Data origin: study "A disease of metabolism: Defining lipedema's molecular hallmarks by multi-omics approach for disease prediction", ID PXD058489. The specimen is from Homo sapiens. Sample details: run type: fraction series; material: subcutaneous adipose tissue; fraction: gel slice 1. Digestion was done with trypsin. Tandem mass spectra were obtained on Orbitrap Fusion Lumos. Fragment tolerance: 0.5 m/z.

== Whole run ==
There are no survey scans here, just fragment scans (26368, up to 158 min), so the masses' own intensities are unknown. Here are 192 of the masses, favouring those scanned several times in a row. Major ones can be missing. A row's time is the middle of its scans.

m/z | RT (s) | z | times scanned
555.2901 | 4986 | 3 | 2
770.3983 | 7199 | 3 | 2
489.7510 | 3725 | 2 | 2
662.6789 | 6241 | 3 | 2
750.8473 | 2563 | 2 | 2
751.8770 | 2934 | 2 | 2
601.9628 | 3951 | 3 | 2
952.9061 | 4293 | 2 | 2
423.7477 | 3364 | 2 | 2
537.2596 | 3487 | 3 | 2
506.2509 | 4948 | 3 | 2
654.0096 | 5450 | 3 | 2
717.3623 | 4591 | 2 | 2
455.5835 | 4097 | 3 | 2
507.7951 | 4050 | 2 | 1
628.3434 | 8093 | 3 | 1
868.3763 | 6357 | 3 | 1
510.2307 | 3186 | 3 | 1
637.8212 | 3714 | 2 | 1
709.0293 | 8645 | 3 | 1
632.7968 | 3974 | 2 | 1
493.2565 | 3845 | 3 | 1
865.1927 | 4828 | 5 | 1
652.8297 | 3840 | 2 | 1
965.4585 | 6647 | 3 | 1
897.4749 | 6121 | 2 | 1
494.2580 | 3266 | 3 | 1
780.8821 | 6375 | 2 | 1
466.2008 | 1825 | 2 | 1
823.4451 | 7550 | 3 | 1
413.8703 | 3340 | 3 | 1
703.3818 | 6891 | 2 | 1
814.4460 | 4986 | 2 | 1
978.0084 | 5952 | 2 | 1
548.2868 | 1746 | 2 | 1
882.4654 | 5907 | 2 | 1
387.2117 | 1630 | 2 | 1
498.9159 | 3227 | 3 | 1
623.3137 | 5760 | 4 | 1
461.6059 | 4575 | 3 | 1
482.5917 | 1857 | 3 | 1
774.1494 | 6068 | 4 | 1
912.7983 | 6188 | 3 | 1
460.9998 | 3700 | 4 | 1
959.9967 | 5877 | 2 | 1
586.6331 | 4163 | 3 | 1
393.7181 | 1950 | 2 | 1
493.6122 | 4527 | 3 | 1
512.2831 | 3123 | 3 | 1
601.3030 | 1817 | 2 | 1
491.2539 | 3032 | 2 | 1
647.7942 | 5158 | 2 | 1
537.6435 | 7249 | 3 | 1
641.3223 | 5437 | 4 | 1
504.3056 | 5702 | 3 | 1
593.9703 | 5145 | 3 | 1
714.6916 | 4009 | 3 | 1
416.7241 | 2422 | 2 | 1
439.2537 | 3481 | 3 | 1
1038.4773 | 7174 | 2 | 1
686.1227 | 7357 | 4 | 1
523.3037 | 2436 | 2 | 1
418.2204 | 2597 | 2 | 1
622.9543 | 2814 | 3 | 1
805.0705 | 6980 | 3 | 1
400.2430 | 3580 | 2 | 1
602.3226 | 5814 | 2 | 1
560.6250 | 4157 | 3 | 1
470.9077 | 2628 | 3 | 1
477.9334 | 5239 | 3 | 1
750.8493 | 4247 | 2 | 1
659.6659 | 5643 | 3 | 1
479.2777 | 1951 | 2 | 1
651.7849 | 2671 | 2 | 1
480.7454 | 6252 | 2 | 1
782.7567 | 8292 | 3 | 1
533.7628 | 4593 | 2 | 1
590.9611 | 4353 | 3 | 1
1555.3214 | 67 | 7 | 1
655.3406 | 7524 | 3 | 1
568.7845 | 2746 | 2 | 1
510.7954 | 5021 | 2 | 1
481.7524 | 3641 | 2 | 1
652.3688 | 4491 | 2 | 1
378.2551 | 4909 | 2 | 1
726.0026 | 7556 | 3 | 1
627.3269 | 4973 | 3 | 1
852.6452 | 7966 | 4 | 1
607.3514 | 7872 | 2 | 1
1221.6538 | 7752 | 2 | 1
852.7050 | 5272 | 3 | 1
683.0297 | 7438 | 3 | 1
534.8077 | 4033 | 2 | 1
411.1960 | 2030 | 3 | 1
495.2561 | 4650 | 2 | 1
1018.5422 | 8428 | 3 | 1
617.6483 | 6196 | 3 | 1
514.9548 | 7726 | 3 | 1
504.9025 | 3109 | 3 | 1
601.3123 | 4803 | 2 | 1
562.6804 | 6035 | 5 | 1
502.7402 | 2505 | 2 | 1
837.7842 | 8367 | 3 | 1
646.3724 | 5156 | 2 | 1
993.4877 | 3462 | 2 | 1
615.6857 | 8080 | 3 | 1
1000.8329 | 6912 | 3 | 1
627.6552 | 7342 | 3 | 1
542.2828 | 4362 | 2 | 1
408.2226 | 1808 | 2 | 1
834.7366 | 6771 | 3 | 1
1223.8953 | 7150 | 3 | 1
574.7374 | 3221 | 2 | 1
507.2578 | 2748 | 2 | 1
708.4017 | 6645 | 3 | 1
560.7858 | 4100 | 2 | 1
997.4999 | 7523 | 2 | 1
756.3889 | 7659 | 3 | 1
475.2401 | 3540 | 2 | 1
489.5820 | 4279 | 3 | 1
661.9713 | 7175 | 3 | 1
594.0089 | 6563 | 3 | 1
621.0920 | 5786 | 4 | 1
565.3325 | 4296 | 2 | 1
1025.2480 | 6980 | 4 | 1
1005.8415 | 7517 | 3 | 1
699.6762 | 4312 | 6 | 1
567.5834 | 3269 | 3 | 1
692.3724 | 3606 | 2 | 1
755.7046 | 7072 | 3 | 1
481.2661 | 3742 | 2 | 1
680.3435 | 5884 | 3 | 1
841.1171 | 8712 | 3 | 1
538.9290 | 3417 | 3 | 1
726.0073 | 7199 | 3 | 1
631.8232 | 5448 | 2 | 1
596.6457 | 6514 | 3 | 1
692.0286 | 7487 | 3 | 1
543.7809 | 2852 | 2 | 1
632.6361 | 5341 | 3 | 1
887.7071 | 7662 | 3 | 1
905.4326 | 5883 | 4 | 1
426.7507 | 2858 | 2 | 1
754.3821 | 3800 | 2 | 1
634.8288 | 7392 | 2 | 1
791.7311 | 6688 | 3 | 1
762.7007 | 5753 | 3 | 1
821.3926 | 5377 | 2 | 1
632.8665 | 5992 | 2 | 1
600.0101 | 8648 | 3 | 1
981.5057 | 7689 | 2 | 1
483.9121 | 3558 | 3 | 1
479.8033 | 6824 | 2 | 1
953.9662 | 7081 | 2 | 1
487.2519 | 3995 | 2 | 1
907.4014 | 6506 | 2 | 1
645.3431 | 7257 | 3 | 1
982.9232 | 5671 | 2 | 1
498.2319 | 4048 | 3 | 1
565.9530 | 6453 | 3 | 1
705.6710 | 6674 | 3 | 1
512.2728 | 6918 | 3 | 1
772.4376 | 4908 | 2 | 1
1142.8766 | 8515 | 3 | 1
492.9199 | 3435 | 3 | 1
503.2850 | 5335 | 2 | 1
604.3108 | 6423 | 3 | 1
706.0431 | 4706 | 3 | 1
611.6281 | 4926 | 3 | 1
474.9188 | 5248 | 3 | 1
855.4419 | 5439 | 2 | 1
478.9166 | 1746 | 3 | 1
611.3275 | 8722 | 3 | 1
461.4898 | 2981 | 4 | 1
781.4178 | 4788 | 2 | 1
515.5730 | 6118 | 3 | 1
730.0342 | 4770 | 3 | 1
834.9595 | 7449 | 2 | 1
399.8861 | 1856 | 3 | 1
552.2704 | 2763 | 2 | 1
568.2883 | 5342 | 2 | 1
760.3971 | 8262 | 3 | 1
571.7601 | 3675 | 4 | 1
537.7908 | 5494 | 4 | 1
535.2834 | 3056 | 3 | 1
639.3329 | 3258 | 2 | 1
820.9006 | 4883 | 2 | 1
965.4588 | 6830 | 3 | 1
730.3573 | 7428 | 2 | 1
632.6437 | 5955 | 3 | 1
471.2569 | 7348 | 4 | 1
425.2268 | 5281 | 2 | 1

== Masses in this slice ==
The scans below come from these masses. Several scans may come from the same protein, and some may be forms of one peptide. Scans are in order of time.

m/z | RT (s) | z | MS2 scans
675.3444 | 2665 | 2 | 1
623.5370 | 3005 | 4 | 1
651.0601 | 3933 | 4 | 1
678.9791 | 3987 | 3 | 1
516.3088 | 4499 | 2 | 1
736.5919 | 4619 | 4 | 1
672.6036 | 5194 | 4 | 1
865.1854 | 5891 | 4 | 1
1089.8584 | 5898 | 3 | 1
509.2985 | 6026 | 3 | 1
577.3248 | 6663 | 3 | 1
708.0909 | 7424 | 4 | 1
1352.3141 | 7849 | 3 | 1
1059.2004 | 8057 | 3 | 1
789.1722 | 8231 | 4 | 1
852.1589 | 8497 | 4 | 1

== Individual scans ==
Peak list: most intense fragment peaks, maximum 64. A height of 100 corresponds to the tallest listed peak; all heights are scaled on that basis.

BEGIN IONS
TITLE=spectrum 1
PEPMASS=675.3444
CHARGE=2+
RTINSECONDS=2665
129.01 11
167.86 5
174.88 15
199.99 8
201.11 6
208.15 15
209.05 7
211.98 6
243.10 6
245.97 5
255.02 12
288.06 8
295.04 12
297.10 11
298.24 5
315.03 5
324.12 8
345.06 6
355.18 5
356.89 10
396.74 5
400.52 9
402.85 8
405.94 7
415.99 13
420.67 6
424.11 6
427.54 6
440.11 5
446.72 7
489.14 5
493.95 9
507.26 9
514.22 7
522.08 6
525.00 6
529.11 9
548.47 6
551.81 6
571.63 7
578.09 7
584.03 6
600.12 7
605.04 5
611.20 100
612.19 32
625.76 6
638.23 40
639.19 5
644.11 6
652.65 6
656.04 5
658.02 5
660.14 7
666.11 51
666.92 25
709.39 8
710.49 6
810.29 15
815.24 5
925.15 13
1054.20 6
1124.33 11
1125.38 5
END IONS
What each peak is: y_1 +R = 174.88, y_4 +PAP = 440.11, y_6 +PT = 638.23, y_7 +A = 709.39, y_7^2 = 355.18, y_8 +T = 810.29, y_9 +D = 925.15, y_11 +AQ = 1124.33, y_12^2 +P = 611.20, b_3 +QPA = 297.10, y_2-17 = 255.02, b_2-18 = 208.15, b_5-18 = 522.08, parent-18^2 = 666.11, y_6 13C = 639.19, y_11 13C = 1125.38
Interpretation: QPAQDTAPTPAPR
Confidence in the match: 99%

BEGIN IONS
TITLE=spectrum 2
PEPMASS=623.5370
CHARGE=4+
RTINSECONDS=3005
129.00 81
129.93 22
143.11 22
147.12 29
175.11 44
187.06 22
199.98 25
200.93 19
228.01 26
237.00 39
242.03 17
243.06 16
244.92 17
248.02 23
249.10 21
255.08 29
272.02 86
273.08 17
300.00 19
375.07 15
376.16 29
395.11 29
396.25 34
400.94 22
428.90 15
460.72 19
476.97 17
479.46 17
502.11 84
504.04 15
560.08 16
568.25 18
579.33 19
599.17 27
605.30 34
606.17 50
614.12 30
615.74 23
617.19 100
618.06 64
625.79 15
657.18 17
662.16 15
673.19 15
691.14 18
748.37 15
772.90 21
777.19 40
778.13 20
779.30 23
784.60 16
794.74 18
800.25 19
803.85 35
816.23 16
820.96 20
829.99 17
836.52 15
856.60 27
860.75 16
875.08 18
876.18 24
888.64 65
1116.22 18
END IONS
What each peak is: y_1 +R = 175.11, y_2 +P = 272.02, y_3 +E = 400.94, y_4 +T = 502.11, y_5 +D = 617.19, y_11^2 = 579.33, y_12^2 +R = 657.18, y_13^3 +D = 476.97, y_14^2 +E = 779.30, y_15^2 +T = 829.99, b_2 +LK = 242.03, b_16^2 = 888.64, b_17^3 +V = 625.79, y_2-17 = 255.08, y_5-18 = 599.17, b_14^2 or b_7-17 = 816.23
Interpretation: LKAEEM(ox)DTEDRPEASGVDTEPR
Confidence in the match: 99%

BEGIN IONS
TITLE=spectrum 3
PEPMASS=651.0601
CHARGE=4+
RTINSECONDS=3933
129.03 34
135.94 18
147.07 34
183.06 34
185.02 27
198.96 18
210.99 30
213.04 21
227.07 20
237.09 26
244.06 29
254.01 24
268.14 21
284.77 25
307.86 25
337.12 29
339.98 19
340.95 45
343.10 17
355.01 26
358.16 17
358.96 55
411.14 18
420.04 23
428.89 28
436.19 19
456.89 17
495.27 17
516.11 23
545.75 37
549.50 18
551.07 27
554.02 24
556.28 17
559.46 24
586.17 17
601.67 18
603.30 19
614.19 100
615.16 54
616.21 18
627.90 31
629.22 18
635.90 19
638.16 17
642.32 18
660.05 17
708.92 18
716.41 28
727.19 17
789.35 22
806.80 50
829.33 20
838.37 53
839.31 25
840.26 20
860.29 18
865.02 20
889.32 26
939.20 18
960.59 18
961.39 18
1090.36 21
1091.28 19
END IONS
What each peak is: y_1 +K = 147.07, y_5 = 614.19, y_5^2 = 307.86, y_11^2 = 642.32, b_2 +TP = 198.96, b_11^2 = 660.05, b_14^2 +IED = 838.37, b_14^3 = 559.46, y_1-18 = 129.03, b_15-18^2 = 865.02
Interpretation: TPEEM(ox)KHSQSM(ox)IEDAQLPLEQK
Confidence in the match: 90%

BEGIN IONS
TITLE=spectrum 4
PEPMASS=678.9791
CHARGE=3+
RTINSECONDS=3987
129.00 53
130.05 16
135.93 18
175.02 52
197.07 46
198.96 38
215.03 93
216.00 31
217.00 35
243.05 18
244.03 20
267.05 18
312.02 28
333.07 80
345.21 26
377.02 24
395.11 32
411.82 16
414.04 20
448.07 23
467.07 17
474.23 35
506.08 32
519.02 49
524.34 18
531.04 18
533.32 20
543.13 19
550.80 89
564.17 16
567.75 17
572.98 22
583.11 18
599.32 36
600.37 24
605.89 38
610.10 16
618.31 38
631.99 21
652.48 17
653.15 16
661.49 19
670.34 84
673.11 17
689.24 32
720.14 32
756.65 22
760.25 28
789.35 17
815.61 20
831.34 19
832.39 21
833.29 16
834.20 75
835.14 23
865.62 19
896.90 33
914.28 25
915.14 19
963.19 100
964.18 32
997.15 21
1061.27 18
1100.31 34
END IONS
What each peak is: y_1 +R = 175.02, y_3 +GT = 333.07, y_4 +D = 448.07, y_5 +A = 519.02, y_6 +V = 618.31, y_7 +A = 689.24, y_7^2 = 345.21, y_8 +A = 760.25, y_9 +A = 831.34, y_12^2 +HM(ox)M(ox) = 631.99, y_15^2 +SQV = 789.35, y_17^2 +SE = 896.90, b_2 +EL = 243.05, b_3-18 = 312.02, a_2 = 215.03
Interpretation: ELSESQVHM(ox)M(ox)AAAVADGTR
Confidence in the match: 99%

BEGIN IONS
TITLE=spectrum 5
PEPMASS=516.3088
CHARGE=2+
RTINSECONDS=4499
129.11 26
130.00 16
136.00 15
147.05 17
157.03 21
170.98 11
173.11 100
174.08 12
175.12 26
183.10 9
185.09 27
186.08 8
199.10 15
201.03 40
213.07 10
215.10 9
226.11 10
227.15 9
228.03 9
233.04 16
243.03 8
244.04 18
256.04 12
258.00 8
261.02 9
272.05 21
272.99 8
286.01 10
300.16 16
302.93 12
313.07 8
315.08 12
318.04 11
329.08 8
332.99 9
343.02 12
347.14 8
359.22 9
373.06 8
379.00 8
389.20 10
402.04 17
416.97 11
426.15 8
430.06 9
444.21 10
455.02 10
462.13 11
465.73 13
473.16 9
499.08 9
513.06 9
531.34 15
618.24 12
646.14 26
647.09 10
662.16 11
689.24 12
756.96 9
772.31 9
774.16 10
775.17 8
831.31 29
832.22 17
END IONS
What each peak is: y_1 +K = 147.05, y_3 +LV = 359.22, y_4 +A = 430.06, y_6 +TS = 618.24, y_7 +A = 689.24, y_9 +AA = 831.31, b_2 +SI = 201.03, b_3 +A = 272.05, b_4 +A = 343.02, b_2-18 = 183.10, a_2 = 173.11, a_3 = 244.04, a_4 = 315.08, y_9 13C = 832.22
Interpretation: SIAAATSALVK
Confidence in the match: 99%

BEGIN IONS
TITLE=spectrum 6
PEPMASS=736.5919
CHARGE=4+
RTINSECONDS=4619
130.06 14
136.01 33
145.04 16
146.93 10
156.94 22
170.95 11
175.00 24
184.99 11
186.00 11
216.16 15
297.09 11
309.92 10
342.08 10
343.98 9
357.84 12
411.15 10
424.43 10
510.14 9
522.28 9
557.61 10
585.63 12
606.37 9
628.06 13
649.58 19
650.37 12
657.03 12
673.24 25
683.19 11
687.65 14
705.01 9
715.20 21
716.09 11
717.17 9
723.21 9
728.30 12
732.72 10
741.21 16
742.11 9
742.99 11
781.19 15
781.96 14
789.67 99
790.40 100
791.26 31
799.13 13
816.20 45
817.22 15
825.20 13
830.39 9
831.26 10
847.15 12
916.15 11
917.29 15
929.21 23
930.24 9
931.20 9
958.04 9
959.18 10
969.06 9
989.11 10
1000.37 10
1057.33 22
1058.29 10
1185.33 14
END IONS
What each peak is: y_1 +R = 175.00, y_5 = 628.06, y_6 +S = 715.20, y_7 +T = 816.20, y_8 +I = 929.21, y_9 +Q = 1057.33, y_10 +Q = 1185.33, y_13^2 +PAQ = 741.21, y_14^2 +P = 789.67, b_2 +SG = 145.04, b_9 = 847.15, y_1-18 or y_2^2 = 156.94, y_18^3 or y_11^2 = 657.03, b_14^2 or b_8-17 = 683.19, y_6 13C = 716.09, y_7 13C = 817.22, y_8 13C = 930.24, y_9 13C = 1058.29
Interpretation: SGASGPENFQVGSM(ox)PPAQQQITSGQMHR
Confidence in the match: 99%

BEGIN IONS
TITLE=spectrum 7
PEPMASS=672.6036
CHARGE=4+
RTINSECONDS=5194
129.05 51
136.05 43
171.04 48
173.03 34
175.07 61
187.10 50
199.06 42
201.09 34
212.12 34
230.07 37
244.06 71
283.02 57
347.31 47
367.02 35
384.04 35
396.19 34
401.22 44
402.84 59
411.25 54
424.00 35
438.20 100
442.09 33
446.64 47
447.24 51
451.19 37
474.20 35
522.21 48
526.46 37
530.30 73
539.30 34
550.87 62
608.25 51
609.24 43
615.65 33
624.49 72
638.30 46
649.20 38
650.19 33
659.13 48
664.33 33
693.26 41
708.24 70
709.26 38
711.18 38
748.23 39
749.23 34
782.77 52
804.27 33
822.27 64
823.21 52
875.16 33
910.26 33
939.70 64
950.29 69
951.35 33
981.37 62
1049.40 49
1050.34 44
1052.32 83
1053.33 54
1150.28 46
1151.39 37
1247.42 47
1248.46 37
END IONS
What each peak is: y_2 +PK = 244.06, y_9 = 910.26, y_10 +A = 981.37, y_11 +A = 1052.32, y_15^2 = 748.23, b_4 = 451.19, b_5 +A = 522.21, b_6 +K(carb) = 693.26, b_6^2 = 347.31, b_7^2 +Q = 411.25, y_1-18 = 129.05, y_7 or b_14^2 = 711.18, y_11 13C = 1053.33
Interpretation: LEHAAK(carb)QAAASATQTIAAAQHAASTPK
Confidence in the match: 80%
Runners-up: other - 20%

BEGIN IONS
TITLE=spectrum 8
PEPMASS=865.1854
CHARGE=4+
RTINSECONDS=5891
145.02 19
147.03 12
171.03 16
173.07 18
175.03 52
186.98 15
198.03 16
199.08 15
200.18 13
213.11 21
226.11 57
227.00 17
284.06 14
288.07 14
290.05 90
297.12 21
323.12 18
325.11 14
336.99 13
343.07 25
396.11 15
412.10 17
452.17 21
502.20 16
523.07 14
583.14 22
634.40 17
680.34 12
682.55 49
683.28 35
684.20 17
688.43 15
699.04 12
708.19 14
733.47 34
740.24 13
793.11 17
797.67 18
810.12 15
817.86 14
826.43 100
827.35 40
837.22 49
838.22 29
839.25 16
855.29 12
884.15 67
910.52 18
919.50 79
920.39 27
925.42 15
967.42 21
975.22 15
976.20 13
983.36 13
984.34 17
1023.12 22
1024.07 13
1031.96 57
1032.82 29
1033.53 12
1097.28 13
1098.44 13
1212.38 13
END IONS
What each peak is: y_1 +R = 175.03, y_2 +D = 290.05, y_4 +PD = 502.20, y_12^2 = 683.28, y_13^2 +T = 733.47, y_16^2 +N(deam)GE = 884.15, y_17^2 +A = 919.50, y_18^2 +Q = 983.36, y_19^2 +P = 1031.96, y_28^3 = 967.42, y_30^3 +PT = 1033.53, b_2 +TA = 173.07, b_4-18 = 343.07, a_2 = 145.02, y_24^3 or y_15^2 = 826.43
Interpretation: TASTPTPPQTGGGLEPQAN(deam)GETPQVAVIVRPDDR
Confidence in the match: 90%

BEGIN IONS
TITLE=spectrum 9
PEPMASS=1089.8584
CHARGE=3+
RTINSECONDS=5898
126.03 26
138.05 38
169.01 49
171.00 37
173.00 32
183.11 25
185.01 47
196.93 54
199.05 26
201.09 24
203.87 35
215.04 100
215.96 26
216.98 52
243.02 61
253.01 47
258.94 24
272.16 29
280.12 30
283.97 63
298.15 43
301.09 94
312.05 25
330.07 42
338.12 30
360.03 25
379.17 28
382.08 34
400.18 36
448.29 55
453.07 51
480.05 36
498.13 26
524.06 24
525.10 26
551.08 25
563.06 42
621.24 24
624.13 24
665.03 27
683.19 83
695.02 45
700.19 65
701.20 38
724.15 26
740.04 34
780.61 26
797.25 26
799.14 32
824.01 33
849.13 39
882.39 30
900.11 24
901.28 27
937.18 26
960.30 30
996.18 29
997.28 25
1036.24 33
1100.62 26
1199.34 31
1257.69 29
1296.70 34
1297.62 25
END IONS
What each peak is: y_2 +GK = 203.87, y_3 +P = 301.09, y_4 +F = 448.29, y_5 +D = 563.06, y_6 +H = 700.19, y_7 +V = 799.14, y_7^2 = 400.18, y_8 +T = 900.11, y_10 +TV = 1100.62, y_10^2 = 551.08, y_11 +V = 1199.34, y_12 +P = 1296.70, b_2 +LE = 243.02, b_3 +S = 330.07, y_8-18 = 882.39, b_3-18 = 312.05, a_2 = 215.04, y_6 13C = 701.20, y_12 13C = 1297.62
Interpretation: LESEETM(ox)VLEAHDAQGDVPVTVTVHDFPGK via the M+1 peak
Confidence in the match: 90%

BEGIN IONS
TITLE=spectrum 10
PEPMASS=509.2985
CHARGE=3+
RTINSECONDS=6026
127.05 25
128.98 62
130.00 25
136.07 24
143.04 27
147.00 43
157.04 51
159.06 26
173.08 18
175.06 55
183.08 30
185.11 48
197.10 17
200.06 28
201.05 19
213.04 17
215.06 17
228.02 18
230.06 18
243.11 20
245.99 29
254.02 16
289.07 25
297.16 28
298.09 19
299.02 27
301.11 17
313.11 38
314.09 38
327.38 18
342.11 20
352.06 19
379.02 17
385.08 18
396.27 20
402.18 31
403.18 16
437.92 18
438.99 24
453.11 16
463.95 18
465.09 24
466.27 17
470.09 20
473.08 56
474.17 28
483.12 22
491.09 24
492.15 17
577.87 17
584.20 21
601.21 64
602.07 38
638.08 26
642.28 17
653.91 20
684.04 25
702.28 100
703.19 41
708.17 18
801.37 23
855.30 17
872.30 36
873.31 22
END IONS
What each peak is: no ion series assigned
Interpretation: no reliable match

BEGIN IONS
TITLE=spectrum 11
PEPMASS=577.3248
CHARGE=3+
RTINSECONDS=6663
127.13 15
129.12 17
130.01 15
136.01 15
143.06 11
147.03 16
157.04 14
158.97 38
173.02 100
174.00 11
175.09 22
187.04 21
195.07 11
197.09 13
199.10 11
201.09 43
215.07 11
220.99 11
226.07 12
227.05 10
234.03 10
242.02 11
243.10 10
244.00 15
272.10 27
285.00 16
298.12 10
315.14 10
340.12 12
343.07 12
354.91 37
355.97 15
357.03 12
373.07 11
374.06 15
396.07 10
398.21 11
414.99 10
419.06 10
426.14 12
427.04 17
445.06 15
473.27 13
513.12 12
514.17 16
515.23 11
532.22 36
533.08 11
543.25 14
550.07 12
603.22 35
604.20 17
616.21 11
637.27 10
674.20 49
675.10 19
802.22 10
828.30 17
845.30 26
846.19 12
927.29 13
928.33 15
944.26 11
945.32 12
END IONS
What each peak is: no ion series assigned
Interpretation: none found

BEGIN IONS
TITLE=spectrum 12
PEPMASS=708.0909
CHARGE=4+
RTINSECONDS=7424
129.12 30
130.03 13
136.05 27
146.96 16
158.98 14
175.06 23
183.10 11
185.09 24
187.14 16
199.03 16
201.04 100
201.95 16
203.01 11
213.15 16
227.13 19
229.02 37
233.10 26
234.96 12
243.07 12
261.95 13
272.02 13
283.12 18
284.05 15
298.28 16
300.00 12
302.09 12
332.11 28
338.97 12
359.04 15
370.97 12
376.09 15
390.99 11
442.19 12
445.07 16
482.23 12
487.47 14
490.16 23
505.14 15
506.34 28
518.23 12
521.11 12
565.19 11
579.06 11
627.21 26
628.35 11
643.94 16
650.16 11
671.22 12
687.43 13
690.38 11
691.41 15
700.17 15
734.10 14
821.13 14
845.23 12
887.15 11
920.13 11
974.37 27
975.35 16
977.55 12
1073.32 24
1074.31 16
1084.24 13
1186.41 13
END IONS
What each peak is: y_1 +K = 146.96, y_4 +QSQ = 490.16, y_5 +H = 627.21, y_8 +SFL = 974.37, y_9 +V = 1073.32, y_10 +I = 1186.41, y_17^2 = 977.55, b_2 +DL = 229.02, b_3 +A = 300.00, b_5 +AM(ox) = 518.23, b_9^2 = 482.23, a_2 = 201.04, a_3 = 272.02, immonium Y = 136.05, y_5 13C = 628.35, y_8 13C = 975.35, y_9 13C = 1074.31
Interpretation: DLAAM(ox)DKDSFSDPYAIVSFLHQSQK
Confidence in the match: 99%

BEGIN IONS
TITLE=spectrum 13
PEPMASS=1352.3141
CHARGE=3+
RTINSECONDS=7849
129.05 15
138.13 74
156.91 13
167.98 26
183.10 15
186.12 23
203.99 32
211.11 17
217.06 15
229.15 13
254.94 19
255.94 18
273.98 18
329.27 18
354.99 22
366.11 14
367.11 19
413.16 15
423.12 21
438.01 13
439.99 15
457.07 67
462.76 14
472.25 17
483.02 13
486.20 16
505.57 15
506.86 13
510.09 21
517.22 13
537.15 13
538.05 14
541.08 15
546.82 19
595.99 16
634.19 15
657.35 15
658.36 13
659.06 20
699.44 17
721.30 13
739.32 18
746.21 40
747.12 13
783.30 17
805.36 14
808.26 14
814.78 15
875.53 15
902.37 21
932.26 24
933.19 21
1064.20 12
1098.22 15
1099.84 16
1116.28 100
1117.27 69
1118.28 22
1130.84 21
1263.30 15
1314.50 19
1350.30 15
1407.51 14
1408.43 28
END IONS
What each peak is: y_4 = 457.07, y_4^2 = 229.15, y_6 +SD = 659.06, y_7 +S = 746.21, y_8^2 +E = 438.01, y_9 +G = 932.26, y_10^2 +S = 510.09, y_11 +P = 1116.28, y_12 +F = 1263.30, y_13 +S = 1350.30, y_14 +G = 1407.51, b_14 = 1314.50, y_1-18 = 156.91, b_6-17 = 483.02, b_10-18 = 902.37, b_3-18 or y_2-17 = 254.94, y_7 13C = 747.12, y_11 13C = 1117.27
Interpretation: NGTLGGSFVSPSPLSTSSPILSADSTSVGSFPSGESSDQGPR via the M+1 peak
Confidence in the match: 90%

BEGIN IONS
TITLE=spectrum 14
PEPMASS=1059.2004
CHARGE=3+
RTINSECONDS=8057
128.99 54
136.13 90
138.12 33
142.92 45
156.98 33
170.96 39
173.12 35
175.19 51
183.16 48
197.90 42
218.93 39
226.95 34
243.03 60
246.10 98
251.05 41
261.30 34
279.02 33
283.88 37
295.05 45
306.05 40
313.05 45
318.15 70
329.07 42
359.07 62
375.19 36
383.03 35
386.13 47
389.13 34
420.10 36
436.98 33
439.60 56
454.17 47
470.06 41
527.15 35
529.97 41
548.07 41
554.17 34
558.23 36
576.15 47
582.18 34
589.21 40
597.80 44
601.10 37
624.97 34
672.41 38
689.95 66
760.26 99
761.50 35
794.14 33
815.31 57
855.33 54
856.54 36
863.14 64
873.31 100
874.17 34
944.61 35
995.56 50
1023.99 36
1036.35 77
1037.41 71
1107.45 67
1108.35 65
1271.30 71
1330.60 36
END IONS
What each peak is: y_1 +R = 175.19, y_2 +A = 246.10, y_3 +E = 375.19, y_5 +NS = 576.15, y_7 +AL = 760.26, y_8 +L = 873.31, y_9 +Y = 1036.35, y_10 +A = 1107.45, b_2 +LG = 170.96, b_3 +F = 318.15, y_1-18 = 156.98, a_2 = 142.92, immonium Y = 136.13, y_8 13C = 874.17
Interpretation: LGFVSAFLHPSDPPPGAQSYAYLALNSEAR
Confidence in the match: 90%

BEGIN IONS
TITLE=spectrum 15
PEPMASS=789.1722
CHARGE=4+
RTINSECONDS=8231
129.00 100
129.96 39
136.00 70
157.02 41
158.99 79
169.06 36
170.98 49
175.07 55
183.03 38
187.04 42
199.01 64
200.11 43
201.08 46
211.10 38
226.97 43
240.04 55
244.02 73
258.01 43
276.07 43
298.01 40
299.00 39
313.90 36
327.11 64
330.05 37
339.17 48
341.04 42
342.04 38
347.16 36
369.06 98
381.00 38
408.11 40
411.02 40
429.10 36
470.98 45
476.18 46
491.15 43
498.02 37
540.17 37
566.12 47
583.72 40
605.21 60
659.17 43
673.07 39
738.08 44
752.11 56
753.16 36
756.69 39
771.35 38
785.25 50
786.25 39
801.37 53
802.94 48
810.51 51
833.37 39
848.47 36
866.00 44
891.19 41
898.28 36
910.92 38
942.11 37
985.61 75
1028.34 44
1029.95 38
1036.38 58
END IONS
What each peak is: y_2 +EK = 276.07, y_3 +A = 347.16, y_4 +E = 476.18, y_5 +E = 605.21, y_6 +F = 752.11, y_9 +GNL = 1036.38, y_14^2 = 801.37, y_15^2 +E = 866.00, y_18^2 +PAA = 985.61, b_2 +VS = 187.04, b_4 +EI = 429.10, y_1-18 = 129.00, a_2 = 158.99
Interpretation: VSEIKDILAQSPAAEPLKNIGNLFEEAEK
Confidence in the match: 99%

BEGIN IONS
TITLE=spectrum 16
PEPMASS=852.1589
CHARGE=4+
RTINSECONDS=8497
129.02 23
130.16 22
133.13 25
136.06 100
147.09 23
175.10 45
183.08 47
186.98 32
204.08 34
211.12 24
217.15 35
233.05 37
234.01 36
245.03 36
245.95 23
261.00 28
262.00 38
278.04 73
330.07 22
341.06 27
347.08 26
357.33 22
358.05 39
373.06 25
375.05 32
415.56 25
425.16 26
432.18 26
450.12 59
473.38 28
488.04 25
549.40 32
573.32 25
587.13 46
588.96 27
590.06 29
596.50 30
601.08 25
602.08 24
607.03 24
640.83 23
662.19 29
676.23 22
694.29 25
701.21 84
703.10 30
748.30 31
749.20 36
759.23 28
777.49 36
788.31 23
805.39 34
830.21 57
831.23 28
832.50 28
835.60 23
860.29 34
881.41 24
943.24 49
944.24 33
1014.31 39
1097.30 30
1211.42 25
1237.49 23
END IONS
What each peak is: y_1 +R = 175.10, y_4 +GFA = 450.12, y_5 +H = 587.13, y_6 +N = 701.21, y_7 +E = 830.21, y_7^2 = 415.56, y_8 +L = 943.24, y_9 +A = 1014.31, y_13^2 = 759.23, b_2 +FP = 245.03, b_3 +L = 358.05, b_4^2 +Y = 261.00, b_6 +NL = 748.30, b_11 = 1237.49, y_3-18 = 375.05, y_4-18 = 432.18, b_7-17 = 788.31, a_3 = 330.07, b_14-18^2 or b_7 = 805.39, immonium Y = 136.06, y_7 13C = 831.23, y_8 13C = 944.24
Interpretation: FPLYNLGFGNNLNYNFLENM(ox)ALENHGFAR
Confidence in the match: 99%

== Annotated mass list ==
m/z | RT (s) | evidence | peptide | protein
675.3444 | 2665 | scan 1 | QPAQDTAPTPAPR | EHBP1L1
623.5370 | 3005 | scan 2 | LKAEEM(ox)DTEDRPEASGVDTEPR | EHBP1L1
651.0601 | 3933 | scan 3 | TPEEM(ox)KHSQSM(ox)IEDAQLPLEQK | IQGAP2
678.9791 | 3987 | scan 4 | ELSESQVHM(ox)M(ox)AAAVADGTR | AKAP12
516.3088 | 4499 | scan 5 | SIAAATSALVK | TLN1 (or a close relative)
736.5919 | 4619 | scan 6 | SGASGPENFQVGSM(ox)PPAQQQITSGQMHR | TLN1
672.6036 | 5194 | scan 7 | LEHAAK(carb)QAAASATQTIAAAQHAASTPK (uncertain) | TLN1, if the peptide is right
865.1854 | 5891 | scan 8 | TASTPTPPQTGGGLEPQAN(deam)GETPQVAVIVRPDDR | EIF4G1
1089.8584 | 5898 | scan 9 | LESEETM(ox)VLEAHDAQGDVPVTVTVHDFPGK via the M+1 peak | C3
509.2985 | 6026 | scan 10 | unlabelled | -
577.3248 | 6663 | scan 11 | unlabelled | -
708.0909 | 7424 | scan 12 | DLAAM(ox)DKDSFSDPYAIVSFLHQSQK | DYSF
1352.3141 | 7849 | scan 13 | NGTLGGSFVSPSPLSTSSPILSADSTSVGSFPSGESSDQGPR via the M+1 peak | -
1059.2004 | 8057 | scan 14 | LGFVSAFLHPSDPPPGAQSYAYLALNSEAR | PLXND1
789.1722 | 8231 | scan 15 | VSEIKDILAQSPAAEPLKNIGNLFEEAEK | LAMB1
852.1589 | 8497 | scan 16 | FPLYNLGFGNNLNYNFLENM(ox)ALENHGFAR | ITIH3

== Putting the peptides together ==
- Scans 1 and 2: 2 peptides of EH domain-binding protein 1-like protein 1 (EHBP1L1, Q8N3D4). These scans cover residues 293-305 and 376-397 of its 1523 residues.
- Scans 5 and 6: 2 peptides of Talin-1 (TLN1, Q9Y490). These scans cover residues 455-482 and 2351-2361 of its 2541 residues. 1 of the peptides could also come from a close relative. Scan 7 may belong here too.